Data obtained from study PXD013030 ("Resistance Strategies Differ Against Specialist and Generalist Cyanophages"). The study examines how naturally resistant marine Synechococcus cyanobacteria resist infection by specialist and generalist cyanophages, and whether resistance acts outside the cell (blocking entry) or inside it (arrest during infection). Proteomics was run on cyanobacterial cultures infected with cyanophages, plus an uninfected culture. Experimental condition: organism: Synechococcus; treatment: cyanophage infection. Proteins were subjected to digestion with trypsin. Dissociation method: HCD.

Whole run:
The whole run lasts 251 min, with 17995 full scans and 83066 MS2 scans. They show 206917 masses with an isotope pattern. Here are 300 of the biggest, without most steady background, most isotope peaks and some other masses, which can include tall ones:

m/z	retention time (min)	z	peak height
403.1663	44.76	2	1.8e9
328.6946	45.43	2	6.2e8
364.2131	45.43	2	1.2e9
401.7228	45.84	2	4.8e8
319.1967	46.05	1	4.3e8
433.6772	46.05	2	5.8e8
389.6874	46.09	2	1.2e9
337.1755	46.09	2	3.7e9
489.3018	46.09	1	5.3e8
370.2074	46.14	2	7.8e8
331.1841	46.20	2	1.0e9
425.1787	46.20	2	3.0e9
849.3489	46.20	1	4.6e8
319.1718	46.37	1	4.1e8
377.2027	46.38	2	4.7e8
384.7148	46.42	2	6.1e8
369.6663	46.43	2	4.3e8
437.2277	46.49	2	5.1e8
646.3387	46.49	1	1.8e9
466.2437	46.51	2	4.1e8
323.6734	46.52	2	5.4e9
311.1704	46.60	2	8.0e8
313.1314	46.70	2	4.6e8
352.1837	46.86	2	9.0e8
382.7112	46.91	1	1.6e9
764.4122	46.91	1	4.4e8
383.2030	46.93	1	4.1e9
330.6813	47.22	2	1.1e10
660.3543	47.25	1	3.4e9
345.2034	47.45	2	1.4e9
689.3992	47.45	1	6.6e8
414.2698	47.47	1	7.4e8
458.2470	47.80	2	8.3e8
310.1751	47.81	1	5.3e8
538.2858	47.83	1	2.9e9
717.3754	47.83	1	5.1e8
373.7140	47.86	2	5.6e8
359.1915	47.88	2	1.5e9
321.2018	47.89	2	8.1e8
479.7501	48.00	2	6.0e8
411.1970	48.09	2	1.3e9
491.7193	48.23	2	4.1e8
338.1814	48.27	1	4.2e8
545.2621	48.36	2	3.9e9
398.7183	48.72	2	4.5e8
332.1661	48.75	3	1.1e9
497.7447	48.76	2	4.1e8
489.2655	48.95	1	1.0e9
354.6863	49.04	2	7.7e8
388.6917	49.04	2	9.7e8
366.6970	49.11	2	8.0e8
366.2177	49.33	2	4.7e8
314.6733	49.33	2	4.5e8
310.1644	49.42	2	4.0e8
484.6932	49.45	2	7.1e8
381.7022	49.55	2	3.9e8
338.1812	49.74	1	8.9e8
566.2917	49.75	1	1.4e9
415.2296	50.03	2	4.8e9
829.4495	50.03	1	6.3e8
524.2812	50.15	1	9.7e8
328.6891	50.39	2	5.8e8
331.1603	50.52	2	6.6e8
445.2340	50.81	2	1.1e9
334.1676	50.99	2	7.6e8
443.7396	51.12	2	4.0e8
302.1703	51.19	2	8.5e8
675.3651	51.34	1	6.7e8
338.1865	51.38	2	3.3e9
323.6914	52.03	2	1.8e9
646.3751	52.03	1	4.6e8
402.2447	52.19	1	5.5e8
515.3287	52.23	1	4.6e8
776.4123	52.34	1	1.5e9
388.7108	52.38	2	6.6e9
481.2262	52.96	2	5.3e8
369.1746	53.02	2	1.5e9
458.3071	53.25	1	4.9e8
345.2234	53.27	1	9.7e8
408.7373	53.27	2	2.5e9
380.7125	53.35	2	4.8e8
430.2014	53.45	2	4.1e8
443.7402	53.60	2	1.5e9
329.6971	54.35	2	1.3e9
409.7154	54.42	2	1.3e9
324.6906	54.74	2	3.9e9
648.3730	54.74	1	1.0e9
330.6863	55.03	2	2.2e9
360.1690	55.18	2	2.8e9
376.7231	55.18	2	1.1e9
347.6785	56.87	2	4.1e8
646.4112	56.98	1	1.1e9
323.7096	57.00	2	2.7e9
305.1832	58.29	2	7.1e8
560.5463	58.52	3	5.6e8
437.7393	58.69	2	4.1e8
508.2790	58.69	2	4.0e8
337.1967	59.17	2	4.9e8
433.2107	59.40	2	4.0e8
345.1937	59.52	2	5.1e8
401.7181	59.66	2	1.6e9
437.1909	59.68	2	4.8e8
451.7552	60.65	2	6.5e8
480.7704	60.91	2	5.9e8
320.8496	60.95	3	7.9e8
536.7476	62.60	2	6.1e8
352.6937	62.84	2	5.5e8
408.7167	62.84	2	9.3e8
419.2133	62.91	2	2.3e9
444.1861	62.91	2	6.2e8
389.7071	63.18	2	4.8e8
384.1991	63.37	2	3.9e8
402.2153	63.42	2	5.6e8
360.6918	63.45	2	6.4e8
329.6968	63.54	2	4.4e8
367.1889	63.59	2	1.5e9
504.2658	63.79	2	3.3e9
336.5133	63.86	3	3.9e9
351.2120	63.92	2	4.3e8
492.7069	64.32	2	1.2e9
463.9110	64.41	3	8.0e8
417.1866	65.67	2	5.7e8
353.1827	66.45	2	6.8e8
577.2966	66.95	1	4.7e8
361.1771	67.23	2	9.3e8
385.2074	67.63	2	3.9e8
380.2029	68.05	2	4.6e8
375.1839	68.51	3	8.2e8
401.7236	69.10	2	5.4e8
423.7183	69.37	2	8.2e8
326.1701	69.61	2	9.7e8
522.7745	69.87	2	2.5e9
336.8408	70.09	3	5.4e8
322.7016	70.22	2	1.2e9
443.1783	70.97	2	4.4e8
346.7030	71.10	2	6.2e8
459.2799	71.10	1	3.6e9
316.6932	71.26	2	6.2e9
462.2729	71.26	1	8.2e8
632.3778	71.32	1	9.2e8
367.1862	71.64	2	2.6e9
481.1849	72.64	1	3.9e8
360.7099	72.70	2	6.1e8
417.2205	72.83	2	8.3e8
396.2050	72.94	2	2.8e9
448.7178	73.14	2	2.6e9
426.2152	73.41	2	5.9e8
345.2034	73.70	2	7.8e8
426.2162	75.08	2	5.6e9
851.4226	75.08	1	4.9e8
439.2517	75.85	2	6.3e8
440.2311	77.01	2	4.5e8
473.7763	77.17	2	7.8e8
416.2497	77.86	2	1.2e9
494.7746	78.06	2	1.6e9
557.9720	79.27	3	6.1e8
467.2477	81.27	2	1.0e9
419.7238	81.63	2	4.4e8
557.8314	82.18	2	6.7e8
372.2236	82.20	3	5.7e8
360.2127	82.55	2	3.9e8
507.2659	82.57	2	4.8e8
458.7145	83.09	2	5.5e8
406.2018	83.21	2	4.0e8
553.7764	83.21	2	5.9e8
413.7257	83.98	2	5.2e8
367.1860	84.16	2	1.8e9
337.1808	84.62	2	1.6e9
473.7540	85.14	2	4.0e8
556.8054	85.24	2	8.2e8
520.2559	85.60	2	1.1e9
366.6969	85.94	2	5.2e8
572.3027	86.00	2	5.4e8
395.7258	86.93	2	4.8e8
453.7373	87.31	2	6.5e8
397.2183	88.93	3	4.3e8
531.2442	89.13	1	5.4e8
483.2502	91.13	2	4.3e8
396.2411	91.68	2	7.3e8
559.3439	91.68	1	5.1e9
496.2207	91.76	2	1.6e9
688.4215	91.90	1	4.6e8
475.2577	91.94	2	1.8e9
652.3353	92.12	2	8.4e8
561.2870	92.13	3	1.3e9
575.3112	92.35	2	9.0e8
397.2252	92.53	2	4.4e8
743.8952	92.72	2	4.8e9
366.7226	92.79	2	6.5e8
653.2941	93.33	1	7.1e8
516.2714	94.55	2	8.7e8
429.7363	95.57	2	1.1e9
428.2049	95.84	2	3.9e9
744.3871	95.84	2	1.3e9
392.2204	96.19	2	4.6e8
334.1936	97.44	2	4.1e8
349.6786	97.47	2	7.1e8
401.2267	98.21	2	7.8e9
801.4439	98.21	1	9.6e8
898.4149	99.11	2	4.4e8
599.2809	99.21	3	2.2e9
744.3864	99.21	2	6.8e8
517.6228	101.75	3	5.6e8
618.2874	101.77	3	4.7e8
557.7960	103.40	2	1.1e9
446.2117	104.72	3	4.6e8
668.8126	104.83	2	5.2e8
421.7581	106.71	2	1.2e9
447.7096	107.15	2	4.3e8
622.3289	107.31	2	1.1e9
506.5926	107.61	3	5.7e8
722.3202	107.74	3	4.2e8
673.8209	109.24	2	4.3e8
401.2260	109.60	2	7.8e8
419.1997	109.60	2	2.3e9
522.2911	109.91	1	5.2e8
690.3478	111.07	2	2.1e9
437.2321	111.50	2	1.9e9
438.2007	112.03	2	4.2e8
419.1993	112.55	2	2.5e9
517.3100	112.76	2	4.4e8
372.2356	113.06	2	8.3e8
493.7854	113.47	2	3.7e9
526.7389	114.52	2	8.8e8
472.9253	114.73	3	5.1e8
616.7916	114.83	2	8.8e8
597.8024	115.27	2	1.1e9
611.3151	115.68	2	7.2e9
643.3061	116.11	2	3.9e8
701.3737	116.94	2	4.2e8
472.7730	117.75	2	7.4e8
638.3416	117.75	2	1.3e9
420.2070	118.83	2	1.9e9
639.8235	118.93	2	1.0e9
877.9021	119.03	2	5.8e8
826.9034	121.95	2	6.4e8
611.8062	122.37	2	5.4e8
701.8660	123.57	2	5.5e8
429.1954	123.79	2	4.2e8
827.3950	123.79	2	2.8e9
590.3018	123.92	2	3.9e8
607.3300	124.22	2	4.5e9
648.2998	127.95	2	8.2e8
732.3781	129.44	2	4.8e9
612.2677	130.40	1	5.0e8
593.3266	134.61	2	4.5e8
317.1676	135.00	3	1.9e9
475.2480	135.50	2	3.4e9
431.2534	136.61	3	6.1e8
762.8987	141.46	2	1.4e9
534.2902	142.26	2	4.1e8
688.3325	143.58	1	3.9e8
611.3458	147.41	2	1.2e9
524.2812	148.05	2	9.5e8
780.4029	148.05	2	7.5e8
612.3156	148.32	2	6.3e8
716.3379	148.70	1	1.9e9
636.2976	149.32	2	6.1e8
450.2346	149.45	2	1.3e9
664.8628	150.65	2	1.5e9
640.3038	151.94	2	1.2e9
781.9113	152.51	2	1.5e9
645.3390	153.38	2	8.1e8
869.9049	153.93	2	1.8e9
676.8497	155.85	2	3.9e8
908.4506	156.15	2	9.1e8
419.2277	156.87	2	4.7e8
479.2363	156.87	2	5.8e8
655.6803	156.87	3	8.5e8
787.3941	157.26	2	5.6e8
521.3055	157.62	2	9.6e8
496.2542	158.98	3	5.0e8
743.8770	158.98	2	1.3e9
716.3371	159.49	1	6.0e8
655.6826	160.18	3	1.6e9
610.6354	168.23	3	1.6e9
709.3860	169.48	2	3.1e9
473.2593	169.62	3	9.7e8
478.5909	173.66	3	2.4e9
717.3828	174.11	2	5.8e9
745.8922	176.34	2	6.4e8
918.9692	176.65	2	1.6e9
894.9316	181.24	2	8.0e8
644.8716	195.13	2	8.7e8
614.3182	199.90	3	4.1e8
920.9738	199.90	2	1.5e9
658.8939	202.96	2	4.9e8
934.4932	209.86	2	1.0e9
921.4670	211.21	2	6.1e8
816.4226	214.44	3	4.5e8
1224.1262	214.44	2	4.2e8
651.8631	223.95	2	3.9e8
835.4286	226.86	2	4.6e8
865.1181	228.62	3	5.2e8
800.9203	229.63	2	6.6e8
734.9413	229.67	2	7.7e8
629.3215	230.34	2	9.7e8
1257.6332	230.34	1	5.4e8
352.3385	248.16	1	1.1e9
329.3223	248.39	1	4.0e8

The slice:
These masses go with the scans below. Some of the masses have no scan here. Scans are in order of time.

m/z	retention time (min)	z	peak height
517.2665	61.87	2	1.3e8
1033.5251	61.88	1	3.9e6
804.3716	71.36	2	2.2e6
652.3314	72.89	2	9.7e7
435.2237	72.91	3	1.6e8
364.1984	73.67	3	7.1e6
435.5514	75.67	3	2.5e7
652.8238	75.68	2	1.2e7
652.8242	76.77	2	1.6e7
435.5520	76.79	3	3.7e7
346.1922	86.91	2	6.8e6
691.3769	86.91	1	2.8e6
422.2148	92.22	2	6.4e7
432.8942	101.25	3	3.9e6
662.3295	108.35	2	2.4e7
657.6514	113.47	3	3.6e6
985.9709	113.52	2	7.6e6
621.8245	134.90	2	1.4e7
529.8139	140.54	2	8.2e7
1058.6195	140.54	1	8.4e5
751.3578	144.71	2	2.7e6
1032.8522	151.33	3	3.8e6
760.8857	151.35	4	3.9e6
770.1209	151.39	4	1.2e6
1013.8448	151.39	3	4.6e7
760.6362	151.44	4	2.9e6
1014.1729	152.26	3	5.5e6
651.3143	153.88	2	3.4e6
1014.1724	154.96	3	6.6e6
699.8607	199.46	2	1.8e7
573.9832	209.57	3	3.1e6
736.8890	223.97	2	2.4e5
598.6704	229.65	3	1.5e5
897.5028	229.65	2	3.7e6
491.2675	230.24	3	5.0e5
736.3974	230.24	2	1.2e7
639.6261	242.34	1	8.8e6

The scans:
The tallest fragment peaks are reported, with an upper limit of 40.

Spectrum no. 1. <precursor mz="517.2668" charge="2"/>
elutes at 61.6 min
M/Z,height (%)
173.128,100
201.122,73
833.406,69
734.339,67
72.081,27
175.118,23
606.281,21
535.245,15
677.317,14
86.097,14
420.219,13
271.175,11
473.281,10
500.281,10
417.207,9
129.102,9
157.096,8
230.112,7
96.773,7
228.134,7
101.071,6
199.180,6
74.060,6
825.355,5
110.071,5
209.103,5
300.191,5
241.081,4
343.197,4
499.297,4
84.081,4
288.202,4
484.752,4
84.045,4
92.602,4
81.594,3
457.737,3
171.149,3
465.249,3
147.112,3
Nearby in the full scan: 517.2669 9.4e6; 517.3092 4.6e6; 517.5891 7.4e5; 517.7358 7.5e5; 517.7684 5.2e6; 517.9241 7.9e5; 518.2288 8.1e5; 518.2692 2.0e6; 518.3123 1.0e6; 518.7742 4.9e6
Assigned peaks: y1 at 175.12, y4 at 420.22, y5 at 535.25, y6 at 606.28, y7 at 677.32, y8 at 734.34, y9 at 833.41, y9^2 at 417.21, b2 at 201.12, b3 at 300.19, y10-H2O^2 at 457.74, a1 at 74.06, a2 at 173.13, int(VG-CO) at 129.10, int(VG) at 157.10, int(VGA) at 228.13, imm(V) at 72.08
Putative peptide: TVVGAADSASR
Chance of being right: 99%

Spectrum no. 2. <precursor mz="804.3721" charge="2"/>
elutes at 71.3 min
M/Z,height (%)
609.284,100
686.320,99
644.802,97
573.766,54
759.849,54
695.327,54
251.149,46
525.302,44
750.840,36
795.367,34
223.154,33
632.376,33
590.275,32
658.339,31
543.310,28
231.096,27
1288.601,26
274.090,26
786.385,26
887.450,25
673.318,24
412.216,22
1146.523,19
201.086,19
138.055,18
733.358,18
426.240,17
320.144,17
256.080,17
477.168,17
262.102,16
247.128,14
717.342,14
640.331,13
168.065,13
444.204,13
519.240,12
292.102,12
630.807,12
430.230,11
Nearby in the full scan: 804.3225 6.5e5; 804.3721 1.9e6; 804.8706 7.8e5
Assigned peaks: y3 at 320.14, b2 at 251.15, b6 at 717.34, b8 at 887.45, b11 at 1146.52, b11^2 at 573.77, b12^2 at 609.28, b13 at 1288.60, b13^2 at 644.80, b14^2 at 695.33, b15^2 at 759.85, y2-H2O at 201.09, y5-H2O at 444.20, b14-H2O^2 at 686.32, b15-H2O^2 at 750.84, a2 at 223.15, prec-H2O^2 at 795.37, int(TE) at 231.10
Putative peptide: HIQSNHGLSGDAATEA
Chance of being right: 99%

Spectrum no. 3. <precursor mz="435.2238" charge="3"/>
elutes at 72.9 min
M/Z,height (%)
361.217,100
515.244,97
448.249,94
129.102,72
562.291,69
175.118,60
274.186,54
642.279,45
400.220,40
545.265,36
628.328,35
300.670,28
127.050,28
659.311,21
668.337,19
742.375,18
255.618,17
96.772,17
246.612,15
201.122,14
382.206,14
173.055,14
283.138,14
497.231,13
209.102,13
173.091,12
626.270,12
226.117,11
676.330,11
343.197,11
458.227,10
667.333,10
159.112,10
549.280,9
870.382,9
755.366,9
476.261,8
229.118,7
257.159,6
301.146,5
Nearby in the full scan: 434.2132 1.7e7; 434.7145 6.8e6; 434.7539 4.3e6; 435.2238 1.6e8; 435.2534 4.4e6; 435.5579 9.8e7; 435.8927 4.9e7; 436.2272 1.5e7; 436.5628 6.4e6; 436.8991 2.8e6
Assigned peaks: y1 at 175.12, y2 at 274.19, y3 at 361.22, y4 at 448.25, y5 at 562.29, y6 at 676.33, b2 at 173.06, b3 at 301.15, b4 at 400.22, b5 at 515.24, b6 at 628.33, b7 at 742.38, y2-NH3 at 257.16, y5-NH3 at 545.27, y6-NH3 at 659.31, b3-H2O at 283.14, b4-H2O at 382.21, b5-H2O at 497.23, int(DL-CO) at 201.12, int(DL) at 229.12, int(DKV) at 343.20
Putative peptide: GDKVDLNNSSVR
Chance of being right: 99%

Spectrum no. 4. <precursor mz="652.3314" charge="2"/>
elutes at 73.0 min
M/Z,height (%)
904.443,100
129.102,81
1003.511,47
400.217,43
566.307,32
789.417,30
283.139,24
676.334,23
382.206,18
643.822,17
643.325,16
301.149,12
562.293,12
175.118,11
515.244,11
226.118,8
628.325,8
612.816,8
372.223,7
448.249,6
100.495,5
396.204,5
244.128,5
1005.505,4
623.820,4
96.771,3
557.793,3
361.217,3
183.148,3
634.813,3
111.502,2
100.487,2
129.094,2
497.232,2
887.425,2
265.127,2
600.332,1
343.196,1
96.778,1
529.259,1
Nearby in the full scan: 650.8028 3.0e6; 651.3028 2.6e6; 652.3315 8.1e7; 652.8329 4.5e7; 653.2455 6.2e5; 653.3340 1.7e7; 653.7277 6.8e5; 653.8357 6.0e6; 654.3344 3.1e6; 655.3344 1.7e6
The same neutral mass as scan 3, in a different charge state and at about the same time. The peaks in common include scan 3's b4, b5, b6, y1, y3, y4, y5 and y6.
Assigned peaks: y1 at 175.12, y3 at 361.22, y4 at 448.25, y5 at 562.29, y6 at 676.33, y7 at 789.42, y8 at 904.44, y9 at 1003.51, y10^2 at 566.31, y11^2 at 623.82, b3 at 301.15, b4 at 400.22, b5 at 515.24, b6 at 628.33, y8-NH3 at 887.43, y10-NH3^2 at 557.79, b3-H2O at 283.14, b4-H2O at 382.21, b5-H2O at 497.23, a4 at 372.22, a6 at 600.33, prec-H2O^2 at 643.33, prec-NH3^2 at 643.82, int(DK) at 244.13, int(DKV) at 343.20
Putative peptide: GDKVDLNNSSVR
Chance of being right: 99%

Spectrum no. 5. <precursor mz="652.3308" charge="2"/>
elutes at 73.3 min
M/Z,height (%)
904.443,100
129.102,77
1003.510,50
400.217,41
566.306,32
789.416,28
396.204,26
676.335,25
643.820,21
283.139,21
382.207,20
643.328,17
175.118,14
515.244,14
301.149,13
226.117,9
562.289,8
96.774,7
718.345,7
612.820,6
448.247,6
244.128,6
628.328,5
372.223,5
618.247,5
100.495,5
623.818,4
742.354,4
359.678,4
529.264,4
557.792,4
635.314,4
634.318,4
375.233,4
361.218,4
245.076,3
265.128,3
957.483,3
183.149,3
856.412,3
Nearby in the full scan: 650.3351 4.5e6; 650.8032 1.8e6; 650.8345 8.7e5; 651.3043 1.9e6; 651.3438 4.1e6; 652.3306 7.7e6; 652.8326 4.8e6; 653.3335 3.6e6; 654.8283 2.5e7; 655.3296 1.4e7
The same precursor as scan 4 and at about the same time. Shared peaks include that scan's y4, y5, y6, y7, y8, y9, y10^2 and y11^2.
Assigned peaks: y1 at 175.12, y3 at 361.22, y4 at 448.25, y5 at 562.29, y6 at 676.34, y7 at 789.42, y8 at 904.44, y9 at 1003.51, y10^2 at 566.31, y11^2 at 623.82, b3 at 301.15, b4 at 400.22, b5 at 515.24, b6 at 628.33, b8 at 856.41, y10-NH3^2 at 557.79, b3-H2O at 283.14, b4-H2O at 382.21, a4 at 372.22, prec-H2O^2 at 643.33, prec-NH3^2 at 643.82, int(DK) at 244.13
Putative peptide: GDKVDLNNSSVR
Chance of being right: 99%

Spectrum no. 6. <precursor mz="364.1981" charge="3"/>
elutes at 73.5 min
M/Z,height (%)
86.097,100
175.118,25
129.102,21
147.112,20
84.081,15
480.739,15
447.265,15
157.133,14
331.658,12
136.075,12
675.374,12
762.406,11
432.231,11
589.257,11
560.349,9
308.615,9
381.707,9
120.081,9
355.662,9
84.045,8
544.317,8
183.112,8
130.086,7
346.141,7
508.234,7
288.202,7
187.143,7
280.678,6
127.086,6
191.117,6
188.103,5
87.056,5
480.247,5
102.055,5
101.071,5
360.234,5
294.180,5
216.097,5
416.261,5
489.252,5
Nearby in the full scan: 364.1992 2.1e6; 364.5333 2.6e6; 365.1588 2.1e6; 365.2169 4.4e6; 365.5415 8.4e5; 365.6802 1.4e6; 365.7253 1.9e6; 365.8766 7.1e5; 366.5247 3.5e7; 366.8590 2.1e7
Assigned peaks: y1 at 175.12, y3 at 360.23, y4 at 447.27, y5 at 560.35, y5^2 at 280.68, y6 at 675.37, y7 at 762.41, y7^2 at 381.71, y8^2 at 432.23, y9^2 at 489.25, y9-H2O^2 at 480.25, y9-NH3^2 at 480.74, int(NT-CO) at 188.10, int(NT) at 216.10, imm(K-NH3) at 84.08, imm(L/I) at 86.10, imm(N) at 87.06
Putative peptide: LNTSDLSGKR
Chance of being right: 99%

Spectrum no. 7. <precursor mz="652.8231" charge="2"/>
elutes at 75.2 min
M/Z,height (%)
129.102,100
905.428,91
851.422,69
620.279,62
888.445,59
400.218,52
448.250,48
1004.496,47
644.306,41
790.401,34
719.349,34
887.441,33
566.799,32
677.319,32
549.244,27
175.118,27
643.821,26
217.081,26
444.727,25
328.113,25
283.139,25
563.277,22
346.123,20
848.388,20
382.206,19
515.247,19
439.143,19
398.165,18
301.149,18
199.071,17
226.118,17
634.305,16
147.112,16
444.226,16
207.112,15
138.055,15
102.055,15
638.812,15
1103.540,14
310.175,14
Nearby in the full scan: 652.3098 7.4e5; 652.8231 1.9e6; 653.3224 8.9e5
Relative to scan 3, this peptide measures about 0.98 Da heavier. The peaks in common include that scan's b3, b4, b5, y1 and y4. Shifted by that mass: scan 3's y5 to 563.28, y6 to 677.32.
Assigned peaks: y1 at 175.12, y4 at 448.25, y5 at 563.28, y6 at 677.32, y7 at 790.40, y8 at 905.43, y9 at 1004.50, y10^2 at 566.80, b3 at 301.15, b4 at 400.22, b5 at 515.25, b3-H2O at 283.14, b4-H2O at 382.21, prec-H2O^2 at 643.82, prec-NH3^2 at 644.31
Putative peptide: GDKVDLNN(deam)SSVR
Chance of being right: 98%

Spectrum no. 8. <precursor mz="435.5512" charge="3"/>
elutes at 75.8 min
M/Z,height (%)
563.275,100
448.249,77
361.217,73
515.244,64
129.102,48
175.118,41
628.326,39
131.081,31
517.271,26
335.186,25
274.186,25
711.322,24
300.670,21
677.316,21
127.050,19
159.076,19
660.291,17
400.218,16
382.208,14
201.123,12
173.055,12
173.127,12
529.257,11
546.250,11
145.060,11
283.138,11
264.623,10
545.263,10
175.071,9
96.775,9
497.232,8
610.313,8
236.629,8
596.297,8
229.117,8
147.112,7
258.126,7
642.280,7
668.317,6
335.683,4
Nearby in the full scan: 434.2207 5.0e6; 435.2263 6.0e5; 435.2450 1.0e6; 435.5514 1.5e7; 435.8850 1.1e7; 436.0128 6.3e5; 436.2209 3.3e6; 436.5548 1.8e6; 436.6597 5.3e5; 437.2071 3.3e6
The same neutral mass as scan 7, in a different charge state. The peaks in common include that scan's b4, b5, y1, y4, y5 and y6.
Assigned peaks: y1 at 175.12, y2 at 274.19, y3 at 361.22, y4 at 448.25, y5 at 563.28, y6 at 677.32, b2 at 173.06, b4 at 400.22, b5 at 515.24, b5^2 at 258.13, b6 at 628.33, y5-H2O at 545.26, y5-NH3 at 546.25, y6-NH3 at 660.29, b3-H2O at 283.14, b4-H2O at 382.21, b5-H2O at 497.23, b6-H2O at 610.31, a2 at 145.06, int(SS) at 175.07, int(DL-CO) at 201.12, int(DL) at 229.12
Putative peptide: GDKVDLNN(deam)SSVR
Chance of being right: 99%

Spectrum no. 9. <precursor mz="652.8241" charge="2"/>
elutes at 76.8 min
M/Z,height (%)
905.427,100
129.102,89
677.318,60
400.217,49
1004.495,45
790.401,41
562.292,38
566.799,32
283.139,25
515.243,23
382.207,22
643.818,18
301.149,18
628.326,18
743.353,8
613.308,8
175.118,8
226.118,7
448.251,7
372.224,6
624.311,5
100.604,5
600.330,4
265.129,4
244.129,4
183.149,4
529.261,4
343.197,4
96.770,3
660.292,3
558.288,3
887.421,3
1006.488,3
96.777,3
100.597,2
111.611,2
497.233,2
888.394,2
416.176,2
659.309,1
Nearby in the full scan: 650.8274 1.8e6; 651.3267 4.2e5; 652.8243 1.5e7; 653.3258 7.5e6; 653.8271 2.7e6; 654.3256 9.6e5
Same neutral mass as scan 8, in a different charge state. A modification may sit on another residue here, which would move the fragments between the two sites. Shared peaks include scan 8's b4, b5, b6, y1, y4 and y6.
Assigned peaks: y1 at 175.12, y4 at 448.25, y5 at 562.29, y6 at 677.32, y7 at 790.40, y8 at 905.43, y9 at 1004.50, y10^2 at 566.80, y11^2 at 624.31, b3 at 301.15, b4 at 400.22, b5 at 515.24, b6 at 628.33, b7 at 743.35, y6-H2O at 659.31, y6-NH3 at 660.29, y8-H2O at 887.42, y8-NH3 at 888.39, y10-NH3^2 at 558.29, b3-H2O at 283.14, b4-H2O at 382.21, b5-H2O at 497.23, a4 at 372.22, a6 at 600.33, prec-H2O^2 at 643.82, int(DK) at 244.13, int(DKV) at 343.20
Putative peptide: GDKVDLN(deam)NSSVR
Chance of being right: 99%

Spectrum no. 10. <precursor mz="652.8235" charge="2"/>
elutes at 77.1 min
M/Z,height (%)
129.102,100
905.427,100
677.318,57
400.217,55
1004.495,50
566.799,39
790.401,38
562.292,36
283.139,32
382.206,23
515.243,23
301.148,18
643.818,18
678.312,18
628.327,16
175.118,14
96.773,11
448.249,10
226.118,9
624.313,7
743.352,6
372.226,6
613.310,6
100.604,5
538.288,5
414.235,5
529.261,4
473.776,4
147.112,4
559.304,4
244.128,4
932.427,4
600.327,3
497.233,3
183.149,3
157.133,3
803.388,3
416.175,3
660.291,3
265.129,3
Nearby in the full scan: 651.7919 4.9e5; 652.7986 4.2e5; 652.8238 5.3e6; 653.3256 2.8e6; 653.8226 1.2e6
Same neutral mass as scan 8, at another charge. A modification may sit on another residue here, which would move the fragments between the two sites. The peaks in common include scan 8's b4, b5, b6, y1, y4 and y6.
Assigned peaks: y1 at 175.12, y4 at 448.25, y5 at 562.29, y6 at 677.32, y7 at 790.40, y8 at 905.43, y9 at 1004.50, y10^2 at 566.80, y11^2 at 624.31, b3 at 301.15, b4 at 400.22, b5 at 515.24, b6 at 628.33, b7 at 743.35, y6-NH3 at 660.29, b3-H2O at 283.14, b4-H2O at 382.21, b5-H2O at 497.23, prec-H2O^2 at 643.82, int(DK) at 244.13
Putative peptide: GDKVDLN(deam)NSSVR
Chance of being right: 99%

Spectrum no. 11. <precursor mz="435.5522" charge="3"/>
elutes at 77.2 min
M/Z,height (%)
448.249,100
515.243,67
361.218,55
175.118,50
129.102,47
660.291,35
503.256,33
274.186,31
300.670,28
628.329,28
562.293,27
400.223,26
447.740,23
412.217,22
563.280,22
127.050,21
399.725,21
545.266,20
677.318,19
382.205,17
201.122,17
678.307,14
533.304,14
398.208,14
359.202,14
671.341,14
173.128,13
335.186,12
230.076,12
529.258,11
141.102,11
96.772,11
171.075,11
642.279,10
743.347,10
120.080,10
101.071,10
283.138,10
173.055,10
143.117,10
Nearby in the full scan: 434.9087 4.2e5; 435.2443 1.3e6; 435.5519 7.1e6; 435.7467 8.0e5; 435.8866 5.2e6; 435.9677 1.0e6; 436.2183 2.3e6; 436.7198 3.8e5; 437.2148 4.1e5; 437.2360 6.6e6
Same neutral mass as scan 9, at another charge and at about the same time. Recurring here: that scan's b5, b6, b7, y1, y4, y5 and y6.
Assigned peaks: y1 at 175.12, y2 at 274.19, y3 at 361.22, y4 at 448.25, y5 at 562.29, y6 at 677.32, b2 at 173.06, b5 at 515.24, b6 at 628.33, b7 at 743.35, y5-NH3 at 545.27, y6-NH3 at 660.29, b3-H2O at 283.14, b4-H2O at 382.21, int(N(deam)N) at 230.08
Putative peptide: GDKVDLN(deam)NSSVR
Chance of being right: 85%
Runners-up: GDKVDLNN(deam)SSVR 10%

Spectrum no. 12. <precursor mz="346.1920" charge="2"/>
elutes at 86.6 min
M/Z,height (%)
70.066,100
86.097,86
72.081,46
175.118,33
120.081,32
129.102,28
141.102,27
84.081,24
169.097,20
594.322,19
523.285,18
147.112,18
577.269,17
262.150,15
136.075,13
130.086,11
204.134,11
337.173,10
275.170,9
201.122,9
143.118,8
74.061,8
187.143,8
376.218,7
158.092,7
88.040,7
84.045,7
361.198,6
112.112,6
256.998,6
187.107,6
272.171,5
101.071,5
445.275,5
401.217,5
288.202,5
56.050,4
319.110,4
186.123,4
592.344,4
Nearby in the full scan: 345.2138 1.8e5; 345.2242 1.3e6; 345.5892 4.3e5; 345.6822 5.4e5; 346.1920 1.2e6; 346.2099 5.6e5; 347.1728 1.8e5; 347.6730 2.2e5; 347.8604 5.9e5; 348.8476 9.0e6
Assigned peaks: y1 at 147.11, y2 at 204.13, y3 at 275.17, y4 at 376.22, y5 at 523.29, y6 at 594.32, b2 at 169.10, y1-H2O at 129.10, y1-NH3 at 130.09, y2-H2O at 186.12, y2-NH3 at 187.11, a2 at 141.10, imm(P) at 70.07, imm(T) at 74.06, imm(K-NH3) at 84.08, imm(F) at 120.08
Putative peptide: PAFTAGK
Chance of being right: 99%

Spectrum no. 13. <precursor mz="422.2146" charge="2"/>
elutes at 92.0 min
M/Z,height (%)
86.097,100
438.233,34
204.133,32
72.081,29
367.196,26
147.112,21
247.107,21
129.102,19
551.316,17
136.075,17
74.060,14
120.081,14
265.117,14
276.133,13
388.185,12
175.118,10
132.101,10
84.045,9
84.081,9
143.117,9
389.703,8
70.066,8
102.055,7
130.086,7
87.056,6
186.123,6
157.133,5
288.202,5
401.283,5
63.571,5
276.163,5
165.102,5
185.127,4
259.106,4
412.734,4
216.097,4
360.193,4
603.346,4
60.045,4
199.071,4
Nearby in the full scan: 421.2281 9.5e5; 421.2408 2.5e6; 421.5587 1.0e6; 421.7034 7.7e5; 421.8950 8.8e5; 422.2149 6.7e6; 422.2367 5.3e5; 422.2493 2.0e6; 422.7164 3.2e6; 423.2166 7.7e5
Assigned peaks: y1 at 147.11, y2 at 204.13, y3 at 367.20, y4 at 438.23, y5 at 551.32, y5^2 at 276.16, y1-H2O at 129.10, y1-NH3 at 130.09, y2-H2O at 186.12, b3-H2O at 388.19, a1 at 102.06, a2 at 265.12, int(LA-CO) at 157.13, int(LA) at 185.13, imm(E-H2O) at 84.05, imm(K-NH3) at 84.08, imm(L/I) at 86.10, imm(Y) at 136.08
Putative peptide: EYLAYGK
Chance of being right: 99%

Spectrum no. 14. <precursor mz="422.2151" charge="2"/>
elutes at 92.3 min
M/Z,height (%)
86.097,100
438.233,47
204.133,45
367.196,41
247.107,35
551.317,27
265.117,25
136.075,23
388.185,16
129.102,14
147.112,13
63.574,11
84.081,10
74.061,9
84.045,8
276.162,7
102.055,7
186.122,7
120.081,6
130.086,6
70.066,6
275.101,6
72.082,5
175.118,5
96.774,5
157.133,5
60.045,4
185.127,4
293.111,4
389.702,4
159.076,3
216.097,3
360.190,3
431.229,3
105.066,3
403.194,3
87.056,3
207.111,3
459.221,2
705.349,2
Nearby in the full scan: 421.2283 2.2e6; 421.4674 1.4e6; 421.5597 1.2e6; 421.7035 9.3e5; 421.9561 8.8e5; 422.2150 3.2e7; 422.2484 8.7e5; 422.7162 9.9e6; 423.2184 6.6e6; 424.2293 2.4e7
Same precursor as scan 13 and at about the same time. Shared peaks include scan 13's y1, y2, y3, y4, y5 and y5^2.
Assigned peaks: y1 at 147.11, y2 at 204.13, y3 at 367.20, y4 at 438.23, y5 at 551.32, y5^2 at 276.16, b2 at 293.11, y1-H2O at 129.10, y1-NH3 at 130.09, y2-H2O at 186.12, b2-H2O at 275.10, b3-H2O at 388.19, b4-H2O at 459.22, a1 at 102.06, a2 at 265.12, int(LA-CO) at 157.13, int(LA) at 185.13, imm(E-H2O) at 84.05, imm(K-NH3) at 84.08, imm(L/I) at 86.10, imm(Y) at 136.08
Putative peptide: EYLAYGK
Chance of being right: 99%

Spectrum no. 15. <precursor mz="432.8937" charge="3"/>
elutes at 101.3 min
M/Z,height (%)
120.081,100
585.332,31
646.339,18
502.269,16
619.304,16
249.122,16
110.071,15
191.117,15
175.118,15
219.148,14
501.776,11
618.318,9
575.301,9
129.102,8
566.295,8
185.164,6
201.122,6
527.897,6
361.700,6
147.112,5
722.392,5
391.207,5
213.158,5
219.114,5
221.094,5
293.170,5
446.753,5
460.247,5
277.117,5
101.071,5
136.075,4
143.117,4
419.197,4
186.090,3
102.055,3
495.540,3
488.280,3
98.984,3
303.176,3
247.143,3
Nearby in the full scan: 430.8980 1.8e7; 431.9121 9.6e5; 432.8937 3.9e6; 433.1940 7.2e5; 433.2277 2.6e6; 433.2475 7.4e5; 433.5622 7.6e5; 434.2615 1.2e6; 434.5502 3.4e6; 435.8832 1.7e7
Assigned peaks: y1 at 175.12, y4 at 488.28, y5 at 585.33, y5^2 at 293.17, y6 at 722.39, y6^2 at 361.70, y8^2 at 446.75, y10^2 at 575.30, b2 at 277.12, y9-H2O^2 at 501.78, y9-NH3^2 at 502.27, y10-H2O^2 at 566.30, a2 at 249.12, imm(Q) at 101.07, imm(E) at 102.06, imm(H) at 110.07, imm(F) at 120.08
Putative peptide: FEQGLHPAIER
Chance of being right: 99%

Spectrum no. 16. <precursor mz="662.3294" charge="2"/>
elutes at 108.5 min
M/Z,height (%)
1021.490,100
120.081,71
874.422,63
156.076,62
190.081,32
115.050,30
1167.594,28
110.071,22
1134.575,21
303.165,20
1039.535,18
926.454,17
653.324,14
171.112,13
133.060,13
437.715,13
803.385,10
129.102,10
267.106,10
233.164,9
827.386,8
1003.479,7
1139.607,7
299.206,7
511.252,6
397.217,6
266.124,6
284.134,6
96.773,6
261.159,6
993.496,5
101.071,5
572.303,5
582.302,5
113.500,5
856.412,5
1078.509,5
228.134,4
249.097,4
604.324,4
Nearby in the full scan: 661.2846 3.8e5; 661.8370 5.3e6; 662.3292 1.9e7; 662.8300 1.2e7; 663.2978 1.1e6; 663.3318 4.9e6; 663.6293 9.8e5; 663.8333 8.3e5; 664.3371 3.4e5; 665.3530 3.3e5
Assigned peaks: y2 at 133.06, y3 at 190.08, y4 at 303.17, b3 at 299.21, b6 at 572.30, b9 at 803.39, b10 at 874.42, b10^2 at 437.72, b11 at 1021.49, b11^2 at 511.25, b12 at 1134.58, y2-H2O at 115.05, b10-H2O at 856.41, b11-H2O at 1003.48, a11 at 993.50, prec-H2O^2 at 653.32, int(AV) at 171.11, int(IGG) at 228.13, int(FI-CO) at 233.16, int(FI) at 261.16, imm(F) at 120.08
Putative peptide: KAVSADSSGAFIGGG
Chance of being right: 99%

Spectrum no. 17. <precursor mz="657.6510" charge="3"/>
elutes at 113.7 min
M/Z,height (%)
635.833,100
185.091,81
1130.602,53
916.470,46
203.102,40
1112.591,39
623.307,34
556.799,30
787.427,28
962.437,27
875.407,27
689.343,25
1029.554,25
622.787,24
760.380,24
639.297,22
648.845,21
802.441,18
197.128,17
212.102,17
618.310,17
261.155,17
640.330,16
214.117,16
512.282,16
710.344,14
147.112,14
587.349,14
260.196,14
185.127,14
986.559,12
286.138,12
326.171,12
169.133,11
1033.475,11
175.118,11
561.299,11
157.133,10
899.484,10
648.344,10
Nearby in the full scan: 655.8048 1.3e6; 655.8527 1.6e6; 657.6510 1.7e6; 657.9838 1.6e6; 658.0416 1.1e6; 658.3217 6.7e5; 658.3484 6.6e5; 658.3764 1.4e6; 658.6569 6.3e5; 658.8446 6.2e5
Assigned peaks: y1 at 147.11, y2 at 261.16, y5 at 618.31, y6 at 689.34, y7 at 760.38, y8 at 875.41, y9 at 962.44, y10 at 1033.48, y12^2 at 622.79, b2 at 214.12, b5 at 512.28, b7-NH3 at 623.31, b8-NH3 at 710.34
Putative peptide: VNANIGASPNASDAAEEVNK
Chance of being right: 99%

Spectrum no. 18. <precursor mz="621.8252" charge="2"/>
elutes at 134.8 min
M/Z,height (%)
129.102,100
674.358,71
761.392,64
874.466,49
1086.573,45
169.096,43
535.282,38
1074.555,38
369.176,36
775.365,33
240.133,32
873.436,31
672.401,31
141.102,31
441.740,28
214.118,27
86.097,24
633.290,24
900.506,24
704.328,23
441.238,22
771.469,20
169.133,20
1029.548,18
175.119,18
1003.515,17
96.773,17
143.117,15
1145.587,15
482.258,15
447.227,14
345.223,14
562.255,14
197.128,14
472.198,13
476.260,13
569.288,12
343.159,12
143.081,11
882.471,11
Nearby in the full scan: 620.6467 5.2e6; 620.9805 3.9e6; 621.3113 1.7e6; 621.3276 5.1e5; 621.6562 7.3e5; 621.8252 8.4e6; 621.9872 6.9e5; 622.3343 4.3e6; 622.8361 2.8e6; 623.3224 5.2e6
Assigned peaks: y1 at 175.12, y4 at 476.26, y6 at 674.36, y7 at 761.39, y8 at 874.47, y9 at 1003.52, y10 at 1074.56, y11 at 1145.59, b2 at 169.10, b3 at 240.13, b4 at 369.18, b5 at 482.26, b6 at 569.29, a2 at 141.10, int(AA) at 143.08, imm(L/I) at 86.10
Putative peptide: PAAELSPTPFGR
Chance of being right: 99%

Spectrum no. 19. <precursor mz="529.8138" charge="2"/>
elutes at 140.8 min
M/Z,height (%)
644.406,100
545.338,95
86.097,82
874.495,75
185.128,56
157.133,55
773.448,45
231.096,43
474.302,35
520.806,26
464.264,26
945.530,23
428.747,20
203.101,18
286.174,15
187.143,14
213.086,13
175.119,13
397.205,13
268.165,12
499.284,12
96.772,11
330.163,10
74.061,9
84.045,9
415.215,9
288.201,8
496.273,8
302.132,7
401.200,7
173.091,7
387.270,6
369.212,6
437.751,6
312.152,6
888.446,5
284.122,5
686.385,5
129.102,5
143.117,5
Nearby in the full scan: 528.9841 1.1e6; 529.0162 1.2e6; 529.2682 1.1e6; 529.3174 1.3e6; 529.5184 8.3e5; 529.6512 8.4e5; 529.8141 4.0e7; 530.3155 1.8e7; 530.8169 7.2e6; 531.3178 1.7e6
Assigned peaks: y1 at 175.12, y2 at 288.20, y3 at 387.27, y4 at 474.30, y5 at 545.34, y6 at 644.41, y7 at 773.45, y8 at 874.50, y8^2 at 437.75, y9 at 945.53, b2 at 185.13, b3 at 286.17, b4 at 415.22, y8-H2O^2 at 428.75, y9-H2O^2 at 464.26, b3-H2O at 268.17, b4-H2O at 397.21, b5-H2O at 496.27, a2 at 157.13, prec-H2O^2 at 520.81, int(AT) at 173.09, int(TE-CO) at 203.10, int(TE-H2O) at 213.09, int(TE) at 231.10, int(ATE-H2O) at 284.12, int(ATE) at 302.13, int(TEV-H2O) at 312.15, int(TEV) at 330.16, int(ATEV) at 401.20, imm(T) at 74.06, imm(E-H2O) at 84.05, imm(L/I) at 86.10
Putative peptide: LATEVASVLR
Chance of being right: 99%

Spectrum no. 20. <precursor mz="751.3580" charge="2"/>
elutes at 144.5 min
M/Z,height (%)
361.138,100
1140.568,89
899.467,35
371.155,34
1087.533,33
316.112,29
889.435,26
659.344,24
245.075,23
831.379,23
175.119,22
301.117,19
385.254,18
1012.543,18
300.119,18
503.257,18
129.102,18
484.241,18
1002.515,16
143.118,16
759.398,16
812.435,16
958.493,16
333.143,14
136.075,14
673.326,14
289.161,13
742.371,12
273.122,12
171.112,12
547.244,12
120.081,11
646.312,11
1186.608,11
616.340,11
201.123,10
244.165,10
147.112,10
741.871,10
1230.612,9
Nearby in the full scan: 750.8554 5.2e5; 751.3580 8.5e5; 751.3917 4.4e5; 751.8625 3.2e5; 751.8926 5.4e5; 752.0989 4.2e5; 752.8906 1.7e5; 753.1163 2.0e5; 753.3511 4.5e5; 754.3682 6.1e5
Assigned peaks: y1 at 175.12, y2 at 289.16, y4 at 503.26, y5 at 616.34, y8 at 958.49, y9 at 1087.53, y10 at 1186.61, b2 at 245.08, b3 at 316.11
Putative peptide: N(deam)EAVENDLIVDNR
Chance of being right: 98%

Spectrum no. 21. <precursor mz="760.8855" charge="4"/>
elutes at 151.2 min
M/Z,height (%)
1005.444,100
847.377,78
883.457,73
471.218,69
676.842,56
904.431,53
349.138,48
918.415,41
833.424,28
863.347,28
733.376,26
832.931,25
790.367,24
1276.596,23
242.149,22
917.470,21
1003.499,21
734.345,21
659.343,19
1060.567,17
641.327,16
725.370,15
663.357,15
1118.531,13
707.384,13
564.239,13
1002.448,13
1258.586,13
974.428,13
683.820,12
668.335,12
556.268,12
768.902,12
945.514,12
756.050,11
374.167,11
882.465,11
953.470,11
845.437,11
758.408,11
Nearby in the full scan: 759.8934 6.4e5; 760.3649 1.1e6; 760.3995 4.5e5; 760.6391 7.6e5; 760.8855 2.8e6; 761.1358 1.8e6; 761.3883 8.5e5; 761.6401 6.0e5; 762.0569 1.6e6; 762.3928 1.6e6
Assigned peaks: y8 at 847.38, y9 at 918.42, y10 at 1005.44, y11 at 1118.53, y13 at 1276.60, b2 at 242.15, b5 at 556.27, b12^2 at 641.33, b13^2 at 676.84, b15^2 at 768.90, b16^2 at 832.93, b17^2 at 882.47, y13-H2O at 1258.59, b13-NH3^2 at 668.34
Putative peptide: IQENAKPIADSNAIAQVGTISAGNDEEVGK isolated at M+1
Chance of being right: 90%

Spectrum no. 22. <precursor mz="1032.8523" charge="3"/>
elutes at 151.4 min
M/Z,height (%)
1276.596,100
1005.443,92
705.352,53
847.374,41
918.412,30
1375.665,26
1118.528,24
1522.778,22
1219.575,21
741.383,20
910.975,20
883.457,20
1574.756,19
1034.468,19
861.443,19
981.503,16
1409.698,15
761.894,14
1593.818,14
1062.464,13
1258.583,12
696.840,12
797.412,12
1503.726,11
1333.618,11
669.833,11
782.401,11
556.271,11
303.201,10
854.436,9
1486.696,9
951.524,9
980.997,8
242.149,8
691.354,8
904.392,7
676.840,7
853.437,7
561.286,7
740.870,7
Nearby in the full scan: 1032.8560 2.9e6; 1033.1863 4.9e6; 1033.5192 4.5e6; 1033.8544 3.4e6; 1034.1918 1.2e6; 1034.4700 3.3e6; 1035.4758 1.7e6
Assigned peaks: y3 at 303.20, y5 at 561.29, y8 at 847.37, y9 at 918.41, y10 at 1005.44, y11 at 1118.53, y12 at 1219.58, y13 at 1276.60, y14 at 1375.67, y15 at 1503.73, y16 at 1574.76, b2 at 242.15, b5 at 556.27, b6 at 741.38, b8 at 951.52, b12^2 at 669.83, b13 at 1409.70, b13^2 at 705.35, b14 at 1522.78, b14^2 at 761.89, b15 at 1593.82, b15^2 at 797.41, b16^2 at 861.44, b17^2 at 910.98, y13-H2O at 1258.58, y15-NH3 at 1486.70, b13-NH3^2 at 696.84, b19-H2O^2 at 981.00, b19-NH3^2 at 981.50
Putative peptide: IQENAK(cam)PIADSNAIAQVGTISAGNDEEVGK
Chance of being right: 90%

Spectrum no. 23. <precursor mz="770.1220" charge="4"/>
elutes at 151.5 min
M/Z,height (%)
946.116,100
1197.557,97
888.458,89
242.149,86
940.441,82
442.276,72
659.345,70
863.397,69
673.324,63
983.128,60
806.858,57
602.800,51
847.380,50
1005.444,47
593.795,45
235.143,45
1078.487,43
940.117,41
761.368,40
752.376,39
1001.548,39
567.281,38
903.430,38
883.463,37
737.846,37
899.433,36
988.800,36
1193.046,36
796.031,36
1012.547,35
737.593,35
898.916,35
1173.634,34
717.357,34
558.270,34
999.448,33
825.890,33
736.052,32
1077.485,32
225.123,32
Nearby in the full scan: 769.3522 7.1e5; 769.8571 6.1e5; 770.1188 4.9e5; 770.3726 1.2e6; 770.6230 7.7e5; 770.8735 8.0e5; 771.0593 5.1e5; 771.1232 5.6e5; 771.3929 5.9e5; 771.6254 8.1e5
Assigned peaks: no ion series assigned
Putative peptide: no peptide assigned

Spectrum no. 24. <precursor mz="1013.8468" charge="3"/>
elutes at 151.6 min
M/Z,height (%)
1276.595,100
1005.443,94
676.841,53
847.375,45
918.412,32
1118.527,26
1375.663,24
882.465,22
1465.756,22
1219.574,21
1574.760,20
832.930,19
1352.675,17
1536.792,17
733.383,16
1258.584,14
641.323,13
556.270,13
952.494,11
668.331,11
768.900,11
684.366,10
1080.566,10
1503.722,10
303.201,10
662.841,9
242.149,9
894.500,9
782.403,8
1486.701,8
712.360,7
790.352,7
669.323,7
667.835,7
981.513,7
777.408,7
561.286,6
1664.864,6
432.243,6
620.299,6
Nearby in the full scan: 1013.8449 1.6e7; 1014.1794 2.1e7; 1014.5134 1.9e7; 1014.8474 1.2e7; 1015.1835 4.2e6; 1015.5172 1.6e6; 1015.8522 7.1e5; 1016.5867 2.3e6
Compared with scan 22, this peptide measures about 57.02 Da lighter. Shared peaks include that scan's y9, y10, y11, y12, y13, y14, y15 and y16. Shifted by that mass, divided by the ion's charge: scan 22's b6 to 684.37, b8 to 894.50, b12^2 to 641.32, b13 to 1352.68, b13^2 to 676.84.
Assigned peaks: y3 at 303.20, y4 at 432.24, y5 at 561.29, y7 at 790.35, y8 at 847.38, y9 at 918.41, y10 at 1005.44, y11 at 1118.53, y12 at 1219.57, y13 at 1276.60, y14 at 1375.66, y15 at 1503.72, y16 at 1574.76, b2 at 242.15, b5 at 556.27, b6 at 684.37, b8 at 894.50, b10 at 1080.57, b12^2 at 641.32, b13 at 1352.68, b13^2 at 676.84, b14 at 1465.76, b14^2 at 733.38, b15 at 1536.79, b15^2 at 768.90, b16 at 1664.86, b16^2 at 832.93, b17^2 at 882.47, y13-H2O at 1258.58, y15-NH3 at 1486.70, b13-H2O^2 at 667.84, b13-NH3^2 at 668.33, b19-H2O^2 at 952.49
Putative peptide: IQENAKPIADSNAIAQVGTISAGNDEEVGK
Chance of being right: 99%

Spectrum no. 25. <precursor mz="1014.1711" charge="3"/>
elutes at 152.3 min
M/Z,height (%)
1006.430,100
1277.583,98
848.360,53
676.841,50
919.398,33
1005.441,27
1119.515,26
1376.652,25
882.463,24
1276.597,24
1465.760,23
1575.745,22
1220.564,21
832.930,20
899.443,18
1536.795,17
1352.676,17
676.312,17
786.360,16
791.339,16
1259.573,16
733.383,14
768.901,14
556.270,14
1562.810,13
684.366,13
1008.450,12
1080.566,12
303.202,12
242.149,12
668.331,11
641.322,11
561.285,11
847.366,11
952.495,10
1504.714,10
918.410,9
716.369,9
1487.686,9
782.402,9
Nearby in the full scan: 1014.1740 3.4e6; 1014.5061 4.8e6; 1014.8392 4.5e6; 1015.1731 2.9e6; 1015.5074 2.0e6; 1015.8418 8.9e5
Against scan 24, this peptide measures about 0.97 Da heavier. Shared peaks include that scan's b14, b14^2, b15, b15^2, b16^2, b17^2, y3 and y5. Moved by the same mass: that scan's y7 to 791.34, y8 to 848.36, y9 to 919.40, y10 to 1006.43, y11 to 1119.52.
Assigned peaks: y3 at 303.20, y5 at 561.29, y6 at 676.31, y7 at 791.34, y8 at 848.36, y9 at 919.40, y10 at 1006.43, y11 at 1119.52, y12 at 1220.56, y13 at 1277.58, y14 at 1376.65, y15 at 1504.71, y16 at 1575.75, b2 at 242.15, b5 at 556.27, b6 at 684.37, b10 at 1080.57, b12^2 at 641.32, b13 at 1352.68, b13^2 at 676.84, b14 at 1465.76, b14^2 at 733.38, b15 at 1536.80, b15^2 at 768.90, b16^2 at 832.93, b17^2 at 882.46, y13-H2O at 1259.57, y15-NH3 at 1487.69, b13-NH3^2 at 668.33, b19-H2O^2 at 952.50
Putative peptide: IQENAKPIADSNAIAQVGTISAGN(deam)DEEVGK
Chance of being right: 98%

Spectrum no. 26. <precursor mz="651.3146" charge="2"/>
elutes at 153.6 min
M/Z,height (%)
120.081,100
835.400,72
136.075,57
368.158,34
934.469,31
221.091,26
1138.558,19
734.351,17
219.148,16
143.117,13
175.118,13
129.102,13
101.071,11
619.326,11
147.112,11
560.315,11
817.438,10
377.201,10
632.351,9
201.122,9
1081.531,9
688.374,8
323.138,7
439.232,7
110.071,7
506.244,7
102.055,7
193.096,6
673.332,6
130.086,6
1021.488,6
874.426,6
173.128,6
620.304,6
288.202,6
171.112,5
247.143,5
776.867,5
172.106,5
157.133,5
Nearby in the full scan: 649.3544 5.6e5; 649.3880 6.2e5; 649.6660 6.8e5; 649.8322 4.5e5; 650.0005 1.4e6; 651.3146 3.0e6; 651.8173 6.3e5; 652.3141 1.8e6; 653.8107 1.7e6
Assigned peaks: y1 at 147.11, y3 at 377.20, y4 at 506.24, y5 at 619.33, y6 at 734.35, y7 at 835.40, y8 at 934.47, y9 at 1081.53, y10 at 1138.56, b2 at 221.09, b3 at 368.16, y1-H2O at 129.10, y1-NH3 at 130.09, a2 at 193.10, int(VT-CO) at 173.13, int(VT) at 201.12, int(FV-CO) at 219.15, int(FV) at 247.14, imm(E) at 102.06, imm(F) at 120.08, imm(Y) at 136.08
Putative peptide: YGFVTDIETEK
Chance of being right: 99%

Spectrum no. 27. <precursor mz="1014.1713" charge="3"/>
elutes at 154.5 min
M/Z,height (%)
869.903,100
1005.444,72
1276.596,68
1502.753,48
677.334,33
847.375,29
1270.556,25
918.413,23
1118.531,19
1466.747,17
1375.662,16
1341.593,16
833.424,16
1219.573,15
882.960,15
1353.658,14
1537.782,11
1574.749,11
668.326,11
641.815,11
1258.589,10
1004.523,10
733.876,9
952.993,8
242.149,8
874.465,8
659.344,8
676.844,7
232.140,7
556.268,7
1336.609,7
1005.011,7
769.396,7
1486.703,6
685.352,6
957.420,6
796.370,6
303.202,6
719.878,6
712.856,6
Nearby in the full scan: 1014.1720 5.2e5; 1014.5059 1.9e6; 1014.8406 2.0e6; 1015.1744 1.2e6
Compared with scan 24, this peptide measures about 0.97 Da heavier. The peaks in common include scan 24's y8, y9, y10, y11, y12, y13, y14 and y16. Moved by the same mass, divided by the ion's charge: that scan's b6 to 685.35, b12^2 to 641.82, b13 to 1353.66, b13^2 to 677.33, b14 to 1466.75.
Assigned peaks: y3 at 303.20, y8 at 847.38, y9 at 918.41, y10 at 1005.44, y11 at 1118.53, y12 at 1219.57, y13 at 1276.60, y14 at 1375.66, y16 at 1574.75, b2 at 242.15, b6 at 685.35, b12^2 at 641.82, b13 at 1353.66, b13^2 at 677.33, b14 at 1466.75, b14^2 at 733.88, b15 at 1537.78, b15^2 at 769.40, b16^2 at 833.42, b17^2 at 882.96, y13-H2O at 1258.59, y15-NH3 at 1486.70, b6-NH3 at 668.33, b19-H2O^2 at 952.99
Putative peptide: IQEN(deam)AKPIADSNAIAQVGTISAGNDEEVGK
Chance of being right: 55%
Runners-up: IQENAKPIADSN(deam)AIAQVGTISAGNDEEVGK 30%

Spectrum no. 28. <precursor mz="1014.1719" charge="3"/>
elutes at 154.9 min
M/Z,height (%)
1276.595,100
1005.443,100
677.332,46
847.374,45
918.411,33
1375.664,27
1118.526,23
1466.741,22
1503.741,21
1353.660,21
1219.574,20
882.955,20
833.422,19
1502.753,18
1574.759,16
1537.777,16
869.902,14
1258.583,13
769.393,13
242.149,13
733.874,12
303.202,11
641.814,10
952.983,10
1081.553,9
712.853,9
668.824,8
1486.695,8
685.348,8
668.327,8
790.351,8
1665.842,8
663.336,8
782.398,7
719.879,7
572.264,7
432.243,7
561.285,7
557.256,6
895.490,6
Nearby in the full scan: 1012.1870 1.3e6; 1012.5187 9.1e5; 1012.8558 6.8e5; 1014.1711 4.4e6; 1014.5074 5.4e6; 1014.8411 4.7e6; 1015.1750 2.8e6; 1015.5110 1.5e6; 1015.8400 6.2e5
The same precursor as scan 25, but 3 min later. A modification may sit on another residue here, which would move the fragments between the two sites. Recurring here: that scan's b2, y3 and y5.
Assigned peaks: y3 at 303.20, y4 at 432.24, y5 at 561.29, y7 at 790.35, y8 at 847.37, y9 at 918.41, y10 at 1005.44, y11 at 1118.53, y12 at 1219.57, y13 at 1276.60, y14 at 1375.66, y16 at 1574.76, b2 at 242.15, b5 at 557.26, b6 at 685.35, b7 at 782.40, b8 at 895.49, b10 at 1081.55, b12^2 at 641.81, b13 at 1353.66, b13^2 at 677.33, b14 at 1466.74, b14^2 at 733.87, b15 at 1537.78, b15^2 at 769.39, b16 at 1665.84, b16^2 at 833.42, b17^2 at 882.96, y13-H2O at 1258.58, y15-NH3 at 1486.70, b6-NH3 at 668.33, b13-NH3^2 at 668.82, b19-H2O^2 at 952.98
Putative peptide: IQEN(deam)AKPIADSNAIAQVGTISAGNDEEVGK
Chance of being right: 95%

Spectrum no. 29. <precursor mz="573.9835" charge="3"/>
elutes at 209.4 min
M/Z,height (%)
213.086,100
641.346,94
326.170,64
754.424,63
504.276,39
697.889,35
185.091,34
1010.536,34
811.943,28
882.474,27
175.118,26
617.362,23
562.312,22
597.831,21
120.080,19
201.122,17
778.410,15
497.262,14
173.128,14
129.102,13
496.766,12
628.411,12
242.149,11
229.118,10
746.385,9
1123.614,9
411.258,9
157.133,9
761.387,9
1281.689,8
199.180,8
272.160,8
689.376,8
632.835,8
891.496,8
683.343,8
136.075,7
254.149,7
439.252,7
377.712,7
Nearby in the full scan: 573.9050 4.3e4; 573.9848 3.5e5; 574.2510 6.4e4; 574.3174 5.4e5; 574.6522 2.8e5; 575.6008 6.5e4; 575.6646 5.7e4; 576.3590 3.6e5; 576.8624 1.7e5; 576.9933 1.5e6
Assigned peaks: y1 at 175.12, y4 at 504.28, y5 at 617.36, y6 at 754.42, y6^2 at 377.71, y7 at 882.47, y8 at 1010.54, y9 at 1123.61, y9^2 at 562.31, y10^2 at 597.83, y11 at 1281.69, y11^2 at 641.35, y12^2 at 697.89, y14^2 at 811.94, b2 at 213.09, b3 at 326.17, b4 at 439.25, y8-H2O^2 at 496.77, y8-NH3^2 at 497.26, y11-NH3^2 at 632.84, y12-NH3^2 at 689.38, a2 at 185.09, a4 at 411.26, int(LS-CO) at 173.13, int(LS) at 201.12, int(DL) at 229.12, int(IQ) at 242.15, int(LSA-H2O) at 254.15, int(LSA) at 272.16
Putative peptide: PDLLSAIQQHISIER
Chance of being right: 99%

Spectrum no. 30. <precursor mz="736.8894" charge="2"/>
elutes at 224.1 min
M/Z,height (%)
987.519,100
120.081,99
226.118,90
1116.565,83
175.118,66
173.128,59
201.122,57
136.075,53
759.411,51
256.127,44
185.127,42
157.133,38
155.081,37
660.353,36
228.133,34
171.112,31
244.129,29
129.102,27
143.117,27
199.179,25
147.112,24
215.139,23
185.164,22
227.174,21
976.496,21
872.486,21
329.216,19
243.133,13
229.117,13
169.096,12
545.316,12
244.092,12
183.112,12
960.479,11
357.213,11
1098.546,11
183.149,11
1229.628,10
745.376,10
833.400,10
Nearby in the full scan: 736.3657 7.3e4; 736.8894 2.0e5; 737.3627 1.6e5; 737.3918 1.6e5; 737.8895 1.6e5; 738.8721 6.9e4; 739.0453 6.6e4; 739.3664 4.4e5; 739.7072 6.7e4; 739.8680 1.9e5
Assigned peaks: y1 at 175.12, y4 at 545.32, y5 at 660.35, y6 at 759.41, y7 at 872.49, y8 at 987.52, y9 at 1116.57, y10 at 1229.63, b3 at 244.13, b4 at 357.21, y9-H2O at 1098.55, b2-H2O at 155.08, b3-H2O at 226.12, a4 at 329.22, int(AL-CO) at 157.13, int(AL) at 185.13, int(N(deam)L-CO) at 201.12, int(LE-CO) at 215.14, int(N(deam)L) at 229.12, int(LE) at 243.13
Putative peptide: ATALEN(deam)LVDAIWR
Chance of being right: 99%

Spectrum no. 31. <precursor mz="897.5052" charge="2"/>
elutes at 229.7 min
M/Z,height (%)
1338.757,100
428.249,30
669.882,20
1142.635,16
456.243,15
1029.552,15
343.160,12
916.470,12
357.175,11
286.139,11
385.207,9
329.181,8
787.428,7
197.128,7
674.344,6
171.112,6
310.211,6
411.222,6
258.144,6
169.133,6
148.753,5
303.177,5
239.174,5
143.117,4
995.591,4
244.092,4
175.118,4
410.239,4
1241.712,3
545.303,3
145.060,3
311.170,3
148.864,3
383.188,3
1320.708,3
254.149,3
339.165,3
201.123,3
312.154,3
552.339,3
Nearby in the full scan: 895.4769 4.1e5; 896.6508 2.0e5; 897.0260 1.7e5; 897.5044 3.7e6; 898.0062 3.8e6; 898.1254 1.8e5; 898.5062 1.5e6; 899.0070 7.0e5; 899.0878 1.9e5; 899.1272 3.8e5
Assigned peaks: y1 at 175.12, y3 at 303.18, y5 at 545.30, y6 at 674.34, y7 at 787.43, y8 at 916.47, y9 at 1029.55, y10 at 1142.64, y11 at 1241.71, y12 at 1338.76, y12^2 at 669.88, b2 at 171.11, b3 at 286.14, b4 at 343.16, b5 at 456.24, a2 at 143.12, a3 at 258.14, a5 at 428.25, int(PV-CO) at 169.13, int(PV) at 197.13, int(AN(deam)G) at 244.09, int(IPV) at 310.21, int(AN(deam)GI) at 357.18, int(PVLLE) at 552.34
Putative peptide: VAN(deam)GIPVLLEIELEGAR
Chance of being right: 99%

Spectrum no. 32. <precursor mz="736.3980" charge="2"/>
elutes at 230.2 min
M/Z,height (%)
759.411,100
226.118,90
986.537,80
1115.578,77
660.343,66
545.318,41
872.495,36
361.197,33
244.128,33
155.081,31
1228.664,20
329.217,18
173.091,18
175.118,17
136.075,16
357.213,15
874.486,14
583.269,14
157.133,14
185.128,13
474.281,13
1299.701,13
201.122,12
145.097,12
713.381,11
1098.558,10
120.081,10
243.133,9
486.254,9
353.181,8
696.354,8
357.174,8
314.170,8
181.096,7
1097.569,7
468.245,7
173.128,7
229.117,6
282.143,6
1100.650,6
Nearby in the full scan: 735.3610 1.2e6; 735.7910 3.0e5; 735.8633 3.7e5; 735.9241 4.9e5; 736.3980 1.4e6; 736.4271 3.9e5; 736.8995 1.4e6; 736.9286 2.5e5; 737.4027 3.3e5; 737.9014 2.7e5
Against scan 30, this peptide measures about 0.98 Da lighter. Shared peaks include scan 30's b3, b4, y1, y4, y5, y6 and y7. Moved by the same mass: scan 30's y8 to 986.54, y9 to 1115.58, y10 to 1228.66.
Assigned peaks: y1 at 175.12, y2 at 361.20, y3 at 474.28, y4 at 545.32, y5 at 660.34, y6 at 759.41, y7 at 872.50, y8 at 986.54, y9 at 1115.58, y10 at 1228.66, y11 at 1299.70, b2 at 173.09, b3 at 244.13, b4 at 357.21, b5 at 486.25, b7 at 713.38, y9-H2O at 1097.57, y9-NH3 at 1098.56, b2-H2O at 155.08, b3-H2O at 226.12, b5-H2O at 468.25, b6-NH3 at 583.27, b7-NH3 at 696.35, a2 at 145.10, a4 at 329.22, int(AL-CO) at 157.13, int(AL) at 185.13, int(LE) at 243.13, int(ALE) at 314.17, int(LEN) at 357.17
Putative peptide: ATALENLVDAIWR
Chance of being right: 99%

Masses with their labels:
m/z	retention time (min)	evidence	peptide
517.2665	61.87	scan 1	TVVGAADSASR
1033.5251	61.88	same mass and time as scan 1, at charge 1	TVVGAADSASR
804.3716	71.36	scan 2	HIQSNHGLSGDAATEA
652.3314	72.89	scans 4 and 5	GDKVDLNNSSVR
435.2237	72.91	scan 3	GDKVDLNNSSVR
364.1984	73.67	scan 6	LNTSDLSGKR
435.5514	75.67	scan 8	GDKVDLNN(deam)SSVR
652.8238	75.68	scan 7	GDKVDLNN(deam)SSVR
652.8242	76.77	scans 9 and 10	GDKVDLN(deam)NSSVR
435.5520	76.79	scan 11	GDKVDLN(deam)NSSVR (site uncertain)
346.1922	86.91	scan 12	PAFTAGK
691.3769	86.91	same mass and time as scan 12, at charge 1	PAFTAGK
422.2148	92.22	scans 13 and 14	EYLAYGK
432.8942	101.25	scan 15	FEQGLHPAIER
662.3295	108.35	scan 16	KAVSADSSGAFIGGG
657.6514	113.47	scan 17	VNANIGASPNASDAAEEVNK
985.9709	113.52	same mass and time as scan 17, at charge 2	VNANIGASPNASDAAEEVNK
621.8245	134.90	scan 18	PAAELSPTPFGR
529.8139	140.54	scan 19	LATEVASVLR
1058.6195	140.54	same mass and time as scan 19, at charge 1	LATEVASVLR
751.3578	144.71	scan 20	N(deam)EAVENDLIVDNR
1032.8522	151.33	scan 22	IQENAK(cam)PIADSNAIAQVGTISAGNDEEVGK
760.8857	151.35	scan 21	IQENAKPIADSNAIAQVGTISAGNDEEVGK isolated at M+1
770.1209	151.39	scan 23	unknown
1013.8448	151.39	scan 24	IQENAKPIADSNAIAQVGTISAGNDEEVGK
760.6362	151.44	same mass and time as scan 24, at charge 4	IQENAKPIADSNAIAQVGTISAGNDEEVGK
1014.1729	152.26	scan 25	IQENAKPIADSNAIAQVGTISAGN(deam)DEEVGK
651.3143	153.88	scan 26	YGFVTDIETEK
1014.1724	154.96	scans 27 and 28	IQEN(deam)AKPIADSNAIAQVGTISAGNDEEVGK
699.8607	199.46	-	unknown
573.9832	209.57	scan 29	PDLLSAIQQHISIER
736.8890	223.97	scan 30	ATALEN(deam)LVDAIWR
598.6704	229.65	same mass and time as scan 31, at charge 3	VAN(deam)GIPVLLEIELEGAR
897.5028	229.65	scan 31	VAN(deam)GIPVLLEIELEGAR
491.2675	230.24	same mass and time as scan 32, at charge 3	ATALENLVDAIWR
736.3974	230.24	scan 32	ATALENLVDAIWR
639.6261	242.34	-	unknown